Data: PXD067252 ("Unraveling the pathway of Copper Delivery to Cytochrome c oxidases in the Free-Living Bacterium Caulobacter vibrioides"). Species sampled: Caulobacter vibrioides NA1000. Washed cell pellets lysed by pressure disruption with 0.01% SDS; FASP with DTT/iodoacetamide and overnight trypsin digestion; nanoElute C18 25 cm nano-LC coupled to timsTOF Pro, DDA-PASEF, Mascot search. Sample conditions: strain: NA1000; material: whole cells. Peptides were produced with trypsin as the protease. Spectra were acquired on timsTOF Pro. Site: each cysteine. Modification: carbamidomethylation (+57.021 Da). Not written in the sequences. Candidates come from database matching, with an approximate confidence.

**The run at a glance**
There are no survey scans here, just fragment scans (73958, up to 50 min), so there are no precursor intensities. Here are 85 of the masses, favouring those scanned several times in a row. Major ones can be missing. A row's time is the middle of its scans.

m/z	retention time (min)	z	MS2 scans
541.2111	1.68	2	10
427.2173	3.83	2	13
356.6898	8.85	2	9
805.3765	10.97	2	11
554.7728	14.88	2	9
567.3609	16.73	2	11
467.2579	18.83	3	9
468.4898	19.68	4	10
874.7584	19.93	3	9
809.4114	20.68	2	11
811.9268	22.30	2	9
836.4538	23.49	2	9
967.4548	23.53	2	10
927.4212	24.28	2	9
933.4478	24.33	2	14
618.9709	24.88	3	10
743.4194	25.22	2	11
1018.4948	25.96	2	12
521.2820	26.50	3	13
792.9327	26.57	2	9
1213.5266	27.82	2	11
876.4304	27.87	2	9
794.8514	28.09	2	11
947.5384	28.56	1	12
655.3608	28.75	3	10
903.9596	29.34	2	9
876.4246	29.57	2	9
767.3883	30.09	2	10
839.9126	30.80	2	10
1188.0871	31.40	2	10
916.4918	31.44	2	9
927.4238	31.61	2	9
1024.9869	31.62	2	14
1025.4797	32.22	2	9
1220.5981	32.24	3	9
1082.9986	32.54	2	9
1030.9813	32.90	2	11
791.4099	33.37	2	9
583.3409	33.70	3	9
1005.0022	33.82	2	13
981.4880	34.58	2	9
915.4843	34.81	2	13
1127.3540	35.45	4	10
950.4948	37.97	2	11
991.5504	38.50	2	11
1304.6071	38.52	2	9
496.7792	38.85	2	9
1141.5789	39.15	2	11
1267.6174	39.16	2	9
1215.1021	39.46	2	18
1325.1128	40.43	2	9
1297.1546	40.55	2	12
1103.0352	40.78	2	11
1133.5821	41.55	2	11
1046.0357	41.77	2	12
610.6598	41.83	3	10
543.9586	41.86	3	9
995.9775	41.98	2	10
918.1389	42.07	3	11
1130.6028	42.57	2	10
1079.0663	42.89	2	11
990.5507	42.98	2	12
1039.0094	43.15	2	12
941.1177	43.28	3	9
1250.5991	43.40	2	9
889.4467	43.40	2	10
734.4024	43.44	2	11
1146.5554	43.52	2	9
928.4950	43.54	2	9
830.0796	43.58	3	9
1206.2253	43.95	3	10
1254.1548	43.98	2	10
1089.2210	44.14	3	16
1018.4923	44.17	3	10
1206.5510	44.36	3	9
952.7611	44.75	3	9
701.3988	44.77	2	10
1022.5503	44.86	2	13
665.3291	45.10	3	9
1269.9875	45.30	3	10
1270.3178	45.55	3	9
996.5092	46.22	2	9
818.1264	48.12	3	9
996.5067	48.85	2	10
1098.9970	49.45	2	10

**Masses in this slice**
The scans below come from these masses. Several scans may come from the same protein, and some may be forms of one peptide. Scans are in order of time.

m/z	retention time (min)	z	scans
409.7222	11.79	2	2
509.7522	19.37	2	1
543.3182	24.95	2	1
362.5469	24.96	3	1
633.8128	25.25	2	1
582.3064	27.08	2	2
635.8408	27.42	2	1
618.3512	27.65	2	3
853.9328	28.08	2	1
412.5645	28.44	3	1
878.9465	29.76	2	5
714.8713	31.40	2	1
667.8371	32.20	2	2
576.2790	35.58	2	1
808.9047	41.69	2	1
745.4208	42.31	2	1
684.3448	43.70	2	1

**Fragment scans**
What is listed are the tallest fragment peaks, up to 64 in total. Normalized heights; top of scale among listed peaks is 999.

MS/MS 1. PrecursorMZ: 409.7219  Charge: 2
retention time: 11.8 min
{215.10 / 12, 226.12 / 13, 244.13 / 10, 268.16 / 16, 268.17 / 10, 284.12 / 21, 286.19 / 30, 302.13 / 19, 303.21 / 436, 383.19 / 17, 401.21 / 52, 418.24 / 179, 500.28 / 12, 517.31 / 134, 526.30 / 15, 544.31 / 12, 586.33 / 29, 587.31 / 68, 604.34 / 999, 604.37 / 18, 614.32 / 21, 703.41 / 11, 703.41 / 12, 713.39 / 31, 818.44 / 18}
Matched peaks: 604.34: y5, 303.21: y2, 418.24: y3, 517.31: y4, 587.31: y5-NH3, 286.19: y2-NH3, 586.33: y5-H2O, 284.12: b3-H2O, 302.13: b3, 818.44: precursor, 703.41: y6, 215.10: b2, 500.28: y4-NH3, 244.13: int DK
Candidate peptides:
#1 DVSVDKR | near certain
Source protein: Protein translocase subunit SecD (secD, A0A0H3C9Q4)

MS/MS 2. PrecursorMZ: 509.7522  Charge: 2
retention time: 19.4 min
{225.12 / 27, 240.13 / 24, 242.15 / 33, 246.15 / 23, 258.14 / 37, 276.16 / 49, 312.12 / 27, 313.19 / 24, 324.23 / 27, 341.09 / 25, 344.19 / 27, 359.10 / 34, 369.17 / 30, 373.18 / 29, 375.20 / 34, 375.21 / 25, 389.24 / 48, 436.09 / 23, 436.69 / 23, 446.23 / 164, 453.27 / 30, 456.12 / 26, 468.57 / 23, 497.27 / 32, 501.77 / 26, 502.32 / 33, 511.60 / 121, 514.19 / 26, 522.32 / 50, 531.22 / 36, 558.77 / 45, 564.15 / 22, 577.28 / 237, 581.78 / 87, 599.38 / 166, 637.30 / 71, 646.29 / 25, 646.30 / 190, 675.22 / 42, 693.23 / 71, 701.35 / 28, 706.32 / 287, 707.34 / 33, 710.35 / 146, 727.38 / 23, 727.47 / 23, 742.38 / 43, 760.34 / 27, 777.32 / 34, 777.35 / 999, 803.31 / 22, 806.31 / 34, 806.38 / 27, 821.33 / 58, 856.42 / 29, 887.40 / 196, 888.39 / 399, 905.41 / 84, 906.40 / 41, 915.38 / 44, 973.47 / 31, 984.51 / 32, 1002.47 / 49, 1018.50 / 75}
Matched peaks: 777.35: y7, 888.39: y8-NH3, 706.32: y6, 577.28: y5, 887.40: y8-H2O, 446.23: y4, 905.41: y8, 1018.50: precursor, 375.20: y3, 242.15: b2, 225.12: b2-NH3, 313.19: b3, 246.15: y2
Candidate peptides:
#1 IQAEMAEAR | near certain
Source protein: Sensory/regulatory protein RpfC (CCNA_02752, A0A0H3CD08)

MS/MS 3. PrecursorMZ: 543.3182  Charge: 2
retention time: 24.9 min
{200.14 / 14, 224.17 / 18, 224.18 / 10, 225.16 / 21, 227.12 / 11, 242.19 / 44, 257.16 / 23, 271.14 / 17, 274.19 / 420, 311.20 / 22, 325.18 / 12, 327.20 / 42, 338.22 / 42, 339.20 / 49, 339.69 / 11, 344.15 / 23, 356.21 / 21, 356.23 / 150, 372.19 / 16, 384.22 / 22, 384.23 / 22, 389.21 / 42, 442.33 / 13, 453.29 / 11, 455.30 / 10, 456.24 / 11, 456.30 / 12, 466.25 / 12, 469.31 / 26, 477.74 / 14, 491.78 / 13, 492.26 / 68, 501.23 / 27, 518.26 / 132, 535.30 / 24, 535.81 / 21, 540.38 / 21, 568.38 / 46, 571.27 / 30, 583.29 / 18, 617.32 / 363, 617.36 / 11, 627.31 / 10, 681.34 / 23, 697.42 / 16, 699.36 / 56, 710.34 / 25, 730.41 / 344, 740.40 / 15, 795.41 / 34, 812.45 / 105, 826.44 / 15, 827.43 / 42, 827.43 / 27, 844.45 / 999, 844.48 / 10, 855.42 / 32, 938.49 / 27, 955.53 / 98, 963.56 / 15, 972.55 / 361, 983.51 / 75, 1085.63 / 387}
Matched peaks: 844.45: y7, 274.19: y2, 1085.63: precursor, 617.32: y5, 972.55: y8, 730.41: y6, 356.23: b3, 518.26: y4, 812.45: b7, 955.53: y8-NH3, 339.20: b3-NH3, 568.38: b5, 242.19: b2, 338.22: b3-H2O, 327.20: int NLV, 389.21: y3, 827.43: y7-NH3, 795.41: b7-NH3, 501.23: y4-NH3, 469.31: b4, 257.16: y2-NH3, 344.15: int VED, 540.38: a5, 225.16: b2-NH3, 372.19: y3-NH3, 697.42: b6, 826.44: y7-H2O, 455.30: int KNLV, 224.18: b2-H2O
Candidate peptides:
#1 LKNLVEDVR | near certain
Source protein: Protein translocase subunit SecD (secD, A0A0H3C9Q4)

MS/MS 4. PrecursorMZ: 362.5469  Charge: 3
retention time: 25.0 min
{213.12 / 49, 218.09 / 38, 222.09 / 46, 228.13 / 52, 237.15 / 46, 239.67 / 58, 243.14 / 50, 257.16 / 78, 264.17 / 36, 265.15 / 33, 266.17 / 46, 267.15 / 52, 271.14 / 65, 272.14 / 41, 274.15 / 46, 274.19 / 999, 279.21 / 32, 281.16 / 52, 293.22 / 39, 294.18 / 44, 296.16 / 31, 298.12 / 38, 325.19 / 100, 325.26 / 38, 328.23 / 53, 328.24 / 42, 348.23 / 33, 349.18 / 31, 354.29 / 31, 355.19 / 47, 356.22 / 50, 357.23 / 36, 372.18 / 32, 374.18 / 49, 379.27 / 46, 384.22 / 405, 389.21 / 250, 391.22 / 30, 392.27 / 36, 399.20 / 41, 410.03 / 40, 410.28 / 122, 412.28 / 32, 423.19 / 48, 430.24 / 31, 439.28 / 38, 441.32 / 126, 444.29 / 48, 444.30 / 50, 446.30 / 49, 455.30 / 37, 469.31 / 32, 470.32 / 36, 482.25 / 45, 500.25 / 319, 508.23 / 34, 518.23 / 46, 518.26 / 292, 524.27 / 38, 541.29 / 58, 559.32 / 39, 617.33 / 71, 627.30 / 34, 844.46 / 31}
Same neutral mass as scan 3, in a different charge state and at about the same time. The peaks in common include scan 3's b3, b4, y2, y3, y4, y5 and y7.
Matched peaks: 274.19: y2, 500.25: y4-H2O, 518.26: y4, 389.21: y3, 441.32: a4, 257.16: y2-NH3, 617.33: y5, 356.22: b3, 328.24: a3, 455.30: int KNLV, 469.31: b4, 372.18: y3-NH3, 844.46: y7
Candidate peptides:
#1 LKNLVEDVR | near certain
Source protein: Protein translocase subunit SecD (secD, A0A0H3C9Q4)

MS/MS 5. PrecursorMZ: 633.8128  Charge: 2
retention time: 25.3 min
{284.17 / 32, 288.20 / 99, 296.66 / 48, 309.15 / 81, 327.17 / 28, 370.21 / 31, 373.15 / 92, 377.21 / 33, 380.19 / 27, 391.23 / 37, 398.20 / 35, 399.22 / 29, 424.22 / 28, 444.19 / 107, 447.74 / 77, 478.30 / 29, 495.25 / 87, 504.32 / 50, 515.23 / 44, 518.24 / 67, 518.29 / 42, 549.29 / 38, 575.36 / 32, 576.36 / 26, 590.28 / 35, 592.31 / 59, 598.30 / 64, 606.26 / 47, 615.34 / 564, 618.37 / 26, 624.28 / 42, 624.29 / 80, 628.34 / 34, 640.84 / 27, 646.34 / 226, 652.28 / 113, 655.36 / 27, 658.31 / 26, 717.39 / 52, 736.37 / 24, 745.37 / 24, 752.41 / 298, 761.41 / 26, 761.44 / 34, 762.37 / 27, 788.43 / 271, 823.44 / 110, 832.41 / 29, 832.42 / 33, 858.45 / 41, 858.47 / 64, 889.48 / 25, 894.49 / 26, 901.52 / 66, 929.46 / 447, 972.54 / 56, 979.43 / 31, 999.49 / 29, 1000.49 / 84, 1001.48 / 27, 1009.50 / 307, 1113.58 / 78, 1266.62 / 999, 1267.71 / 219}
Matched peaks: 1266.62: precursor, 615.34: y5, 1009.50: y9, 752.41: y6, 652.28: b6, 823.44: y7, 444.19: b4, 288.20: y2, 373.15: b3, 624.29: a6, 447.74: y8²⁺, 598.30: y10²⁺, 515.23: b5, 518.29: y4, 979.43: b9, 894.49: y8
Candidate peptides:
#1 AWDAAHPTEIR | near certain
Source protein: MmcQ/YjbR family DNA-binding protein (CCNA_03539, A0A0H3CBU8)
Looks chimeric with: APASAPPPVLAPADPHAGHK (3+), giving 284.17: y2, 327.17: b4, 398.20: b5, 495.25: b6, 592.31: b7, 646.34: y6, 788.43: b9, 832.41: y8, 929.46: y9, 972.54: b11, 1000.49: y10, 1113.58: y11

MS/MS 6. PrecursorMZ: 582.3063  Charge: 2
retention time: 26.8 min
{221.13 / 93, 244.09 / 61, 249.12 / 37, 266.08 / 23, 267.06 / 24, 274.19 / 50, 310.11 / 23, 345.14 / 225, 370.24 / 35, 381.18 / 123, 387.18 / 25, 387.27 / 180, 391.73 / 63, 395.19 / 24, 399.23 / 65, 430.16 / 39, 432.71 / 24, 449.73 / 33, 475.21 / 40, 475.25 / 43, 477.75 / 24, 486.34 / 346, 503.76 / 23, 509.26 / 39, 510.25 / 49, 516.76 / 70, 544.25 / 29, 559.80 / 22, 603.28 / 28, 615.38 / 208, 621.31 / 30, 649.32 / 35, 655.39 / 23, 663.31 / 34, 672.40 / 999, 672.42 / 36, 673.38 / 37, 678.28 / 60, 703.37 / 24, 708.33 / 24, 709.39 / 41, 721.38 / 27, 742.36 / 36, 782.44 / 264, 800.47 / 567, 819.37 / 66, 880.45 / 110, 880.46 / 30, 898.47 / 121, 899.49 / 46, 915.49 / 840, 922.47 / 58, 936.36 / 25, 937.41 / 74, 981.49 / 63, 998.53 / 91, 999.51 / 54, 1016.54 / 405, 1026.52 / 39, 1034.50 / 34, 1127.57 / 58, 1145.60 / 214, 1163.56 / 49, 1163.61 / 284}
Matched peaks: 672.40: y6, 915.49: y8, 800.47: y7, 1016.54: y9, 486.34: y4, 1163.61: precursor, 615.38: y5, 387.27: y3, 898.47: y8-NH3, 221.13: a2, 998.53: y9-H2O, 391.73: y7-H2O²⁺, 244.09: int DQ, 678.28: b6, 999.51: y9-NH3, 274.19: y2, 430.16: int DQGE, 249.12: b2, 370.24: y3-NH3, 449.73: y8-NH3²⁺, 655.39: y6-NH3
Candidate peptides:
#1 FTDQGEVIVR | near certain
Source protein: Sensory/regulatory protein RpfC (CCNA_02752, A0A0H3CD08)

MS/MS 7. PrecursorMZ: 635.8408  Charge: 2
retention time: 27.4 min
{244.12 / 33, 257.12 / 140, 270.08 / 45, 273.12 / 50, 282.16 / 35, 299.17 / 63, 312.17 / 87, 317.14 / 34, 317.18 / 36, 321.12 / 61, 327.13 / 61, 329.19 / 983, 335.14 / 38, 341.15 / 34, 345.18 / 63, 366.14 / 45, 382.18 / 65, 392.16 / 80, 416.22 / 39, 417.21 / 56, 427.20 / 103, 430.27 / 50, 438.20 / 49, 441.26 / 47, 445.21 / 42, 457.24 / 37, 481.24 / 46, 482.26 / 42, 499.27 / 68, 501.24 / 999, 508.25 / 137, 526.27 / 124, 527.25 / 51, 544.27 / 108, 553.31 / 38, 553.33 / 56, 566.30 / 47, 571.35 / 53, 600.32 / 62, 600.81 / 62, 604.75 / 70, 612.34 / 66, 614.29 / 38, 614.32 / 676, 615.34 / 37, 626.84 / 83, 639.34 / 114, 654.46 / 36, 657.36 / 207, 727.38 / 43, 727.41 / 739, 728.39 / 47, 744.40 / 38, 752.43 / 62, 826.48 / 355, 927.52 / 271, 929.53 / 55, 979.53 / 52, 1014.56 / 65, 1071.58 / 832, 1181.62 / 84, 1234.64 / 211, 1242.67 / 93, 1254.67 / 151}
Matched peaks: 501.24: y5, 329.19: y3, 1071.58: y11, 727.41: y7, 614.32: y6, 826.48: y8, 927.52: y9, 657.36: b7, 257.12: b3, 526.27: b6-H2O, 639.34: b7-H2O, 544.27: b6, 427.20: b5-H2O, 312.17: y3-NH3, 1181.62: y12-H2O, 626.84: precursor-H2O²⁺, 499.27: y10-NH3²⁺, 1014.56: y10, 345.18: int GSTV, 600.32: y12²⁺, 752.43: b8-H2O, 327.13: b4-NH3, 417.21: a5, 527.25: b6-NH3, 273.12: int QGS, 445.21: b5
Candidate peptides:
#1 AQGSTVLIGDPGR | near certain
Source protein: Ribosomal protein L11 methyltransferase (CCNA_03536, A0A0H3CDC4)

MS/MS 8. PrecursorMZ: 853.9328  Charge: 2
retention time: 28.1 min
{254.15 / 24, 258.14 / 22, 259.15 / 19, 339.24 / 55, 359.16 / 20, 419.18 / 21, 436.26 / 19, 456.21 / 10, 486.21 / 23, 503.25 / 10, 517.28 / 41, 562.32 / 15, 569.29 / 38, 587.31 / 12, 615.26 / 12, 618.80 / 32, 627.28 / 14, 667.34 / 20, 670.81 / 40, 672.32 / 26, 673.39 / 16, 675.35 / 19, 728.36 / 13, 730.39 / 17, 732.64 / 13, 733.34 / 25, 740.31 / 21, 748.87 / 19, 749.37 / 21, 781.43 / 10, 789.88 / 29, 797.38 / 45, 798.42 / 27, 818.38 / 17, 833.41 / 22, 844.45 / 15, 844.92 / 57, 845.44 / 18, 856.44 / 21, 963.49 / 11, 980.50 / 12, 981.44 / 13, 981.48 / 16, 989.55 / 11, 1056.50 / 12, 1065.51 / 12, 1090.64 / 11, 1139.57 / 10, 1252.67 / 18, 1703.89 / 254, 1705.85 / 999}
Matched peaks: 844.92: precursor-H2O²⁺, 797.38: y15²⁺, 517.28: y4, 670.81: y12²⁺, 569.29: b6, 749.37: y14²⁺+i, 436.26: b5-H2O, 748.87: y14²⁺, 730.39: y6, 673.39: y5, 980.50: y8, 963.49: y8-NH3
Candidate peptides:
#1 LPGVSDGTSYGRPCLK | very likely
Source protein: MmcQ/YjbR family DNA-binding protein (CCNA_03539, A0A0H3CBU8)

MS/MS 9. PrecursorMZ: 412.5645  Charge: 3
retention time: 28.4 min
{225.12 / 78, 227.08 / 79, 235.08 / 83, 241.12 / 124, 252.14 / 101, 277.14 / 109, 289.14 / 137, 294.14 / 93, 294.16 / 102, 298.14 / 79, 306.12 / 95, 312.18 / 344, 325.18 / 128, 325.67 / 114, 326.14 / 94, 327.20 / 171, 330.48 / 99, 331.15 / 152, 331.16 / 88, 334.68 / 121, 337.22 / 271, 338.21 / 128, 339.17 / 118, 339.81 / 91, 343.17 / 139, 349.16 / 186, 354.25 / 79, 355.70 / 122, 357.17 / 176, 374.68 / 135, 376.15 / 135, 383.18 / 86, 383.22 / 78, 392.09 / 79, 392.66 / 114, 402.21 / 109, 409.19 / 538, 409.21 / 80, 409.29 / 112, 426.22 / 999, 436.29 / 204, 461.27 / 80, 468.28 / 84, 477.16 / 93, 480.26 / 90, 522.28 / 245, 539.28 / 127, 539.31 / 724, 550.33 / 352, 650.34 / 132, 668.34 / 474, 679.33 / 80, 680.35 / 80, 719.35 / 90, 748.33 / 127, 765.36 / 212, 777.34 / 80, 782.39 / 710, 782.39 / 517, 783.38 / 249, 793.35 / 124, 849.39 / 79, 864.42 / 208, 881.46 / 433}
Matched peaks: 426.22: y3, 539.31: y4, 782.39: y6, 409.19: y3-NH3, 668.34: y5, 881.46: y7, 550.33: b5-H2O, 312.18: y2, 337.22: b3-H2O, 522.28: y4-NH3, 765.36: y6-NH3, 864.42: y7-NH3, 436.29: b4-H2O, 357.17: int NEL, 327.20: int LVN, 650.34: y5-H2O, 334.68: y5²⁺, 339.17: int NEL-H2O, 325.67: y5-H2O²⁺, 383.18: y6-NH3²⁺, 680.35: b6-NH3, 225.12: b2-NH3
Candidate peptides:
#1 QLLVNELNHR | near certain
Source protein: histidine kinase (CCNA_02637, A0A0H3CB45)

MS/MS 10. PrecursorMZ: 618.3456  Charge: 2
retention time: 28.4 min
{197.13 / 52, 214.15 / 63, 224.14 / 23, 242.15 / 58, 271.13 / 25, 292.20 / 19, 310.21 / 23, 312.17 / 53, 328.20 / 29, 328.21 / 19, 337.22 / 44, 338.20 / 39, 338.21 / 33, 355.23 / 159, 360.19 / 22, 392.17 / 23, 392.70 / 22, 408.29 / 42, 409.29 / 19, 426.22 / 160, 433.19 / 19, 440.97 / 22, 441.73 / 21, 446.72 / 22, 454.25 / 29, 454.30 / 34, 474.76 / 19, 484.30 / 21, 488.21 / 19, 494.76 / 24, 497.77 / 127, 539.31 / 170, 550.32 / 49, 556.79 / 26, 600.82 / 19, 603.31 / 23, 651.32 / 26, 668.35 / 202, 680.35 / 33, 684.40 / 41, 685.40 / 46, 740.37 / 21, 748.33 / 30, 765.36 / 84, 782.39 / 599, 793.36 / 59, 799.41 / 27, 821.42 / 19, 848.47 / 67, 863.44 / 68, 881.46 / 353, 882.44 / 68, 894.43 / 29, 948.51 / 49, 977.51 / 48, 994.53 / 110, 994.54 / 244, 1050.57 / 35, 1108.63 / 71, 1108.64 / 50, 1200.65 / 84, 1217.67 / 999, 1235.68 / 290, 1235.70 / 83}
Same neutral mass as scan 9, in a different charge state and at about the same time. Recurring here: that scan's y2, y3, y4, y5, y6 and y7.
Matched peaks: 782.39: y6, 881.46: y7, 1235.68: precursor, 994.54: y8, 668.35: y5, 539.31: y4, 426.22: y3, 355.23: b3, 497.77: y8²⁺, 765.36: y6-NH3, 863.44: y7-H2O, 214.15: a2, 242.15: b2, 312.17: y2, 977.51: y8-NH3, 337.22: b3-H2O, 454.30: b4, 680.35: b6-NH3, 338.21: b3-NH3, 651.32: y5-NH3, 224.14: b2-H2O
Candidate peptides:
#1 QLLVNELNHR | near certain
Source protein: histidine kinase (CCNA_02637, A0A0H3CB45)

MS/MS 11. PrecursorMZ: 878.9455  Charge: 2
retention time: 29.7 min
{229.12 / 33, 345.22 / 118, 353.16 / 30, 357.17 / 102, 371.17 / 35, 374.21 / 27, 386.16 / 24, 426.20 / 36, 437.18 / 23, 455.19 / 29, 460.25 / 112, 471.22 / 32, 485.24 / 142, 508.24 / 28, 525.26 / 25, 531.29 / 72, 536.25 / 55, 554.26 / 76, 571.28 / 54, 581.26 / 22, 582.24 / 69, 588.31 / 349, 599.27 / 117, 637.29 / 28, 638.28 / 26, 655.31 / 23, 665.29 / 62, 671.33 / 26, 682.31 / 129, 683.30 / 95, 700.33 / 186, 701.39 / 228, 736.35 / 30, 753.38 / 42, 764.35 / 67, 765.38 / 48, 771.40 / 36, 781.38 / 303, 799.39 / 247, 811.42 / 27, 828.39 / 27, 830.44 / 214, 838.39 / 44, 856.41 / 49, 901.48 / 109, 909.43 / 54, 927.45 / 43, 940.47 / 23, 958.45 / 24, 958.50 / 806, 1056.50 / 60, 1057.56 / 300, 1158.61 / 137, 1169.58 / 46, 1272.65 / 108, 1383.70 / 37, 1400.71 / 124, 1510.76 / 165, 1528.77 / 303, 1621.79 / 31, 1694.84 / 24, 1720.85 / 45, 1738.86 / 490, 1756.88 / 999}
Matched peaks: 1756.88: precursor, 958.50: y10, 588.31: y6, 781.38: b7-H2O, 1528.77: y15, 1057.56: y11, 799.39: b7, 701.39: y7, 830.44: y8, 700.33: b6, 1510.76: y15-H2O, 485.24: b4, 1158.61: y12, 682.31: b6-H2O, 1400.71: y14, 345.22: y3, 599.27: b5, 460.25: y4, 901.48: y9, 1272.65: y13, 357.17: b3, 683.30: b6-NH3, 531.29: y5, 582.24: b5-NH3, 1056.50: b10, 571.28: y6-NH3, 909.43: b9-H2O, 856.41: b8, 1169.58: b11, 927.45: b9, 1383.70: y14-NH3, 771.40: a7, 371.17: int QQN, 229.12: b2, 386.16: int EQQ, 581.26: b5-H2O
Candidate peptides:
#1 VEQQNTVGAELGADAVR | near certain
Source protein: Protein translocase subunit SecD (secD, A0A0H3C9Q4)

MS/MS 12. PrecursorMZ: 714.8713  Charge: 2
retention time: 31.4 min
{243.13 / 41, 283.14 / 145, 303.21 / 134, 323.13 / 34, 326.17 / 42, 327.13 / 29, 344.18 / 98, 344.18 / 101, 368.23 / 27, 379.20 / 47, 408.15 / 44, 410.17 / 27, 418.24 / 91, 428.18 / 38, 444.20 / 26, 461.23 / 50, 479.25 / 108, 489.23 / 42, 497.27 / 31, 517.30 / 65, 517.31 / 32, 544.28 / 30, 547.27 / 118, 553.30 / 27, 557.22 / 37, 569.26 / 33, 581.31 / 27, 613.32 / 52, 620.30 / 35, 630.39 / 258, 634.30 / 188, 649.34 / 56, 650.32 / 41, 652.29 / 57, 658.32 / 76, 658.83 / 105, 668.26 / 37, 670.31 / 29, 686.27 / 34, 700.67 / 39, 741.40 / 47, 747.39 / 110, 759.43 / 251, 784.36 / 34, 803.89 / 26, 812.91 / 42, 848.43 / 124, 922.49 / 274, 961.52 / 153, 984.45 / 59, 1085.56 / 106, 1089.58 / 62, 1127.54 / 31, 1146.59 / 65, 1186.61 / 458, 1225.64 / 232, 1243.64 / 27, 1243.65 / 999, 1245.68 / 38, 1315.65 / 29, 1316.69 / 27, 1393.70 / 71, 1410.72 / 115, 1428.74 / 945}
Matched peaks: 1243.65: y12, 1428.74: precursor, 1225.64: y12-H2O, 634.30: y6, 961.52: y9, 283.14: b3, 848.43: y8, 547.27: y5, 747.39: y7, 1146.59: y11, 1089.58: y10, 613.32: y12-H2O²⁺, 323.13: b4-NH3, 497.27: int PGQLT, 581.31: b6
Candidate peptides:
#1 ANPGQLTISGDDLK | near certain
Source protein: histidine kinase (CCNA_02637, A0A0H3CB45)

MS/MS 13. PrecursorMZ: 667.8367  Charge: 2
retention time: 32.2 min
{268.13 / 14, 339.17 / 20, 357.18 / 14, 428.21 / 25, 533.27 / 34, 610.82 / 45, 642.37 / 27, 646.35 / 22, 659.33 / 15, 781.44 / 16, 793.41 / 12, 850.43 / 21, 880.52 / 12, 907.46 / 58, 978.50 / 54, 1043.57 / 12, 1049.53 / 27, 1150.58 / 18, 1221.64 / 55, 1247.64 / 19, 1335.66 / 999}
Matched peaks: 907.46: y9, 978.50: y10, 533.27: y5, 1049.53: y11, 428.21: b5, 646.35: y6, 850.43: y8, 339.17: b4-H2O, 1247.64: y13, 1150.58: y12, 357.18: b4, 268.13: b3-H2O, 793.41: y7
Candidate peptides:
#1 SPTAAGGFLGDSVR | near certain
Source protein: Sensory/regulatory protein RpfC (CCNA_02752, A0A0H3CD08)

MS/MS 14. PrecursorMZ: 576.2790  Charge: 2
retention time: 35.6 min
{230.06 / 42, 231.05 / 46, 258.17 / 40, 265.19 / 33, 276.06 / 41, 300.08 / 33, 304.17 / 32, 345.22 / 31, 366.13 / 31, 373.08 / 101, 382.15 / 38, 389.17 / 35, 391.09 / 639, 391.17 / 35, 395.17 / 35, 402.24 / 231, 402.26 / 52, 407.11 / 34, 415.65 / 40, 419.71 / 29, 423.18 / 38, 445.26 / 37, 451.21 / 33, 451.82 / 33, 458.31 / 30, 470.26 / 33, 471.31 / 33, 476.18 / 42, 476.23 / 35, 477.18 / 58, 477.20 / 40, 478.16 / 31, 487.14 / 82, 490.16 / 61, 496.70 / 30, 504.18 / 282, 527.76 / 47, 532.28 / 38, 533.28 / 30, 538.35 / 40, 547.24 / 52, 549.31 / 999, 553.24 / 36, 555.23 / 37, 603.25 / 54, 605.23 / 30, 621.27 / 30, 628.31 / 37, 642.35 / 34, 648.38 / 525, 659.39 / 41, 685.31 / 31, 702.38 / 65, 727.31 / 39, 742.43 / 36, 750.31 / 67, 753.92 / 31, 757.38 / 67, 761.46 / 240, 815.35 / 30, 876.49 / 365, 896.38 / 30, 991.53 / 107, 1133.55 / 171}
Matched peaks: 549.31: y5, 391.09: b3, 648.38: y6, 876.49: y8, 504.18: b4, 761.46: y7, 402.24: y4, 991.53: y9, 373.08: b3-H2O, 750.31: b6, 603.25: b5, 476.18: a4, 276.06: b2, 532.28: y5-NH3, 345.22: y3
Candidate peptides:
#1 CDDLVFGVAR | near certain
Source protein: Sensory/regulatory protein RpfC (CCNA_02752, A0A0H3CD08)

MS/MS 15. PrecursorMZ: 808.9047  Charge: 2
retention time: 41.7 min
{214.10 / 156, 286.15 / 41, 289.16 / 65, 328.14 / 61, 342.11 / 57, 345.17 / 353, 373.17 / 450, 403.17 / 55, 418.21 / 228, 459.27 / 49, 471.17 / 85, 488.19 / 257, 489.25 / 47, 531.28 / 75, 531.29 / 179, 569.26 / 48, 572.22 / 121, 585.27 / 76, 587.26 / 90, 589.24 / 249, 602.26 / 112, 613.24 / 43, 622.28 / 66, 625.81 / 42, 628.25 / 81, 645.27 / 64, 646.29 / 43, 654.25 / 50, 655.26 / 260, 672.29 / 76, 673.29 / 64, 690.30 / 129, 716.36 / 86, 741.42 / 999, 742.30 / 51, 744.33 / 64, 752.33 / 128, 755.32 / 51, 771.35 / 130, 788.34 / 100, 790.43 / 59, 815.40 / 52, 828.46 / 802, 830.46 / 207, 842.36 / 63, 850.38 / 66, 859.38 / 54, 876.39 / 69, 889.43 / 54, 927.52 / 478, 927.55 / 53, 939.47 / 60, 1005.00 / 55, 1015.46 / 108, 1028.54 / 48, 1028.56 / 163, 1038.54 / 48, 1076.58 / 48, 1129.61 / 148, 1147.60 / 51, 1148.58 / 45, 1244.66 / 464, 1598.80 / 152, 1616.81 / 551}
Matched peaks: 741.42: y7, 828.46: y8, 1616.81: precursor, 927.52: y9, 1244.66: y12, 373.17: b2, 345.17: a2, 488.19: b3, 589.24: b4, 418.21: y4, 531.29: y5, 1028.56: y10, 1129.61: y11, 771.35: b6-H2O, 690.30: b5, 876.39: b7, 289.16: y3
Candidate peptides:
#1 WWDTTVSPILEGGR | near certain
Source protein: histidine kinase (CCNA_02637, A0A0H3CB45)

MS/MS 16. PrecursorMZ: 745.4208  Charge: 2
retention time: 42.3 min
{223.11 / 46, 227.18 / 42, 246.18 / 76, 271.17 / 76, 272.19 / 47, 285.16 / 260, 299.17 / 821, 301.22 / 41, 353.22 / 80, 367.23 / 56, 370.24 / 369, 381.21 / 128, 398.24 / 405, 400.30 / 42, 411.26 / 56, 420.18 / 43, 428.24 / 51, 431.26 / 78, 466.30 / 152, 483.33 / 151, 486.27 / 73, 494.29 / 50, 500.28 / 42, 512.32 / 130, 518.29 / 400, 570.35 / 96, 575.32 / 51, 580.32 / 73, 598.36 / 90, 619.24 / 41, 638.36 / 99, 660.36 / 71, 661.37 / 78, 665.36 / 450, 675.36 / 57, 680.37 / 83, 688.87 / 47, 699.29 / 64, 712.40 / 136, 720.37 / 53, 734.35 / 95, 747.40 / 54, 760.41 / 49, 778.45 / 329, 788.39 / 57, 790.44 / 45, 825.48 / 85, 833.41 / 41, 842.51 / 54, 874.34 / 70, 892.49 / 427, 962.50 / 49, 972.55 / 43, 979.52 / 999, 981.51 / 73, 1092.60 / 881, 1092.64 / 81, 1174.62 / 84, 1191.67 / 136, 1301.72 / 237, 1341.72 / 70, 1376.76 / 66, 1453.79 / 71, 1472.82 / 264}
Matched peaks: 979.52: y9, 1092.60: y10, 299.17: b3, 665.36: y6, 892.49: y8, 398.24: b4, 518.29: y5, 370.24: a4, 778.45: y7, 285.16: int GQV, 1301.72: y12-H2O, 1191.67: y11, 712.40: b7, 381.21: b4-NH3, 598.36: b6, 825.48: b8, 680.37: y13-NH3²⁺, 431.26: y4, 246.18: y2, 271.17: a3, 660.36: y12²⁺, 1376.76: y13, 494.29: b5-NH3, 962.50: y9-NH3, 688.87: y13²⁺, 972.55: b9, 500.28: y5-H2O
Candidate peptides:
#1 IGQVLSNLFSNAVK | near certain
Source protein: Sensory/regulatory protein RpfC (CCNA_02752, A0A0H3CD08)

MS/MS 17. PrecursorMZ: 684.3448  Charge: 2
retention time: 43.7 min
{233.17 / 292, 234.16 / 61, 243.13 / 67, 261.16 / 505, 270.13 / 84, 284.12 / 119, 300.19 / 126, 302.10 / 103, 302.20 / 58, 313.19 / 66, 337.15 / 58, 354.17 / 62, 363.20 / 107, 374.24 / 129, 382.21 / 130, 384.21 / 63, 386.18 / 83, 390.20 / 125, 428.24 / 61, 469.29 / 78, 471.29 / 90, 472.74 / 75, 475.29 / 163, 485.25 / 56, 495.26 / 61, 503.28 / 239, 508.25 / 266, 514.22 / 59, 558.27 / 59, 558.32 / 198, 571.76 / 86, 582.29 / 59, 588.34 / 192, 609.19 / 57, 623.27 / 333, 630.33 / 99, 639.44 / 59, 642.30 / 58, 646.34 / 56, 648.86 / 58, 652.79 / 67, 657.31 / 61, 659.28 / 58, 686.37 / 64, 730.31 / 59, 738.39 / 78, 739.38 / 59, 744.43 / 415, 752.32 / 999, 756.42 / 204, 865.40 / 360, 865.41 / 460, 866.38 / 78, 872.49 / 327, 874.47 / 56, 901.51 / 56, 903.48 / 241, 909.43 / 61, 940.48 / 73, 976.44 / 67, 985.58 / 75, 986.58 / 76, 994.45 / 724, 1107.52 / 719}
Matched peaks: 752.32: y6, 994.45: y8, 1107.52: y9, 261.16: b2, 865.40: y7, 623.27: y5, 233.17: a2, 508.25: y4, 503.28: b4, 374.24: b3, 243.13: int LE
Candidate peptides:
#1 FLLEIEDFEGR | near certain
Source protein: histidine kinase (CCNA_02637, A0A0H3CB45)

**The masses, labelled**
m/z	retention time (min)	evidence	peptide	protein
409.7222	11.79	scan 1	DVSVDKR	secD
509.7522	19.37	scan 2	IQAEMAEAR	Sensory/regulatory protein RpfC (A0A0H3CD08)
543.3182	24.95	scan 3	LKNLVEDVR	secD
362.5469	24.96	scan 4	LKNLVEDVR	secD
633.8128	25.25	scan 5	AWDAAHPTEIR	MmcQ/YjbR family DNA-binding protein (A0A0H3CBU8)
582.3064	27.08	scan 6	FTDQGEVIVR	Sensory/regulatory protein RpfC (A0A0H3CD08)
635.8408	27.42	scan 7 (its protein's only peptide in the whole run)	AQGSTVLIGDPGR	Ribosomal protein L11 methyltransferase (A0A0H3CDC4) (rests on one peptide)
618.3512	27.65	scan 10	QLLVNELNHR	histidine kinase (A0A0H3CB45)
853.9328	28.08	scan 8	LPGVSDGTSYGRPCLK	MmcQ/YjbR family DNA-binding protein (A0A0H3CBU8)
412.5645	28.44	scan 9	QLLVNELNHR	histidine kinase (A0A0H3CB45)
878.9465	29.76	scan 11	VEQQNTVGAELGADAVR	secD
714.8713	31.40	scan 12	ANPGQLTISGDDLK	histidine kinase (A0A0H3CB45)
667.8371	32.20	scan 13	SPTAAGGFLGDSVR	Sensory/regulatory protein RpfC (A0A0H3CD08)
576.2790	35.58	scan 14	CDDLVFGVAR	Sensory/regulatory protein RpfC (A0A0H3CD08)
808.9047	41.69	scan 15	WWDTTVSPILEGGR	histidine kinase (A0A0H3CB45)
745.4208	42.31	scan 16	IGQVLSNLFSNAVK	Sensory/regulatory protein RpfC (A0A0H3CD08)
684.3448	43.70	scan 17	FLLEIEDFEGR	histidine kinase (A0A0H3CB45)

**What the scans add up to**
- Scans 1, 3, 4 and 11: 3 peptides of Protein translocase subunit SecD (secD, A0A0H3C9Q4). These scans cover residues 71-79, 132-138 and 352-368 of its 532 residues.
- Scans 2, 6, 13, 14 and 16: 5 peptides of Sensory/regulatory protein RpfC (CCNA_02752, A0A0H3CD08). These scans cover residues 286-295, 303-311 and 423-460 of its 690 residues.
- Scans 5 and 8: 2 peptides of MmcQ/YjbR family DNA-binding protein (CCNA_03539, A0A0H3CBU8). These scans cover residues 15-30 and 110-120 of its 120 residues.
- Scans 9, 10, 12, 15 and 17: 4 peptides of histidine kinase (CCNA_02637, A0A0H3CB45). These scans cover residues 47-57, 103-116, 138-147 and 213-226 of its 338 residues.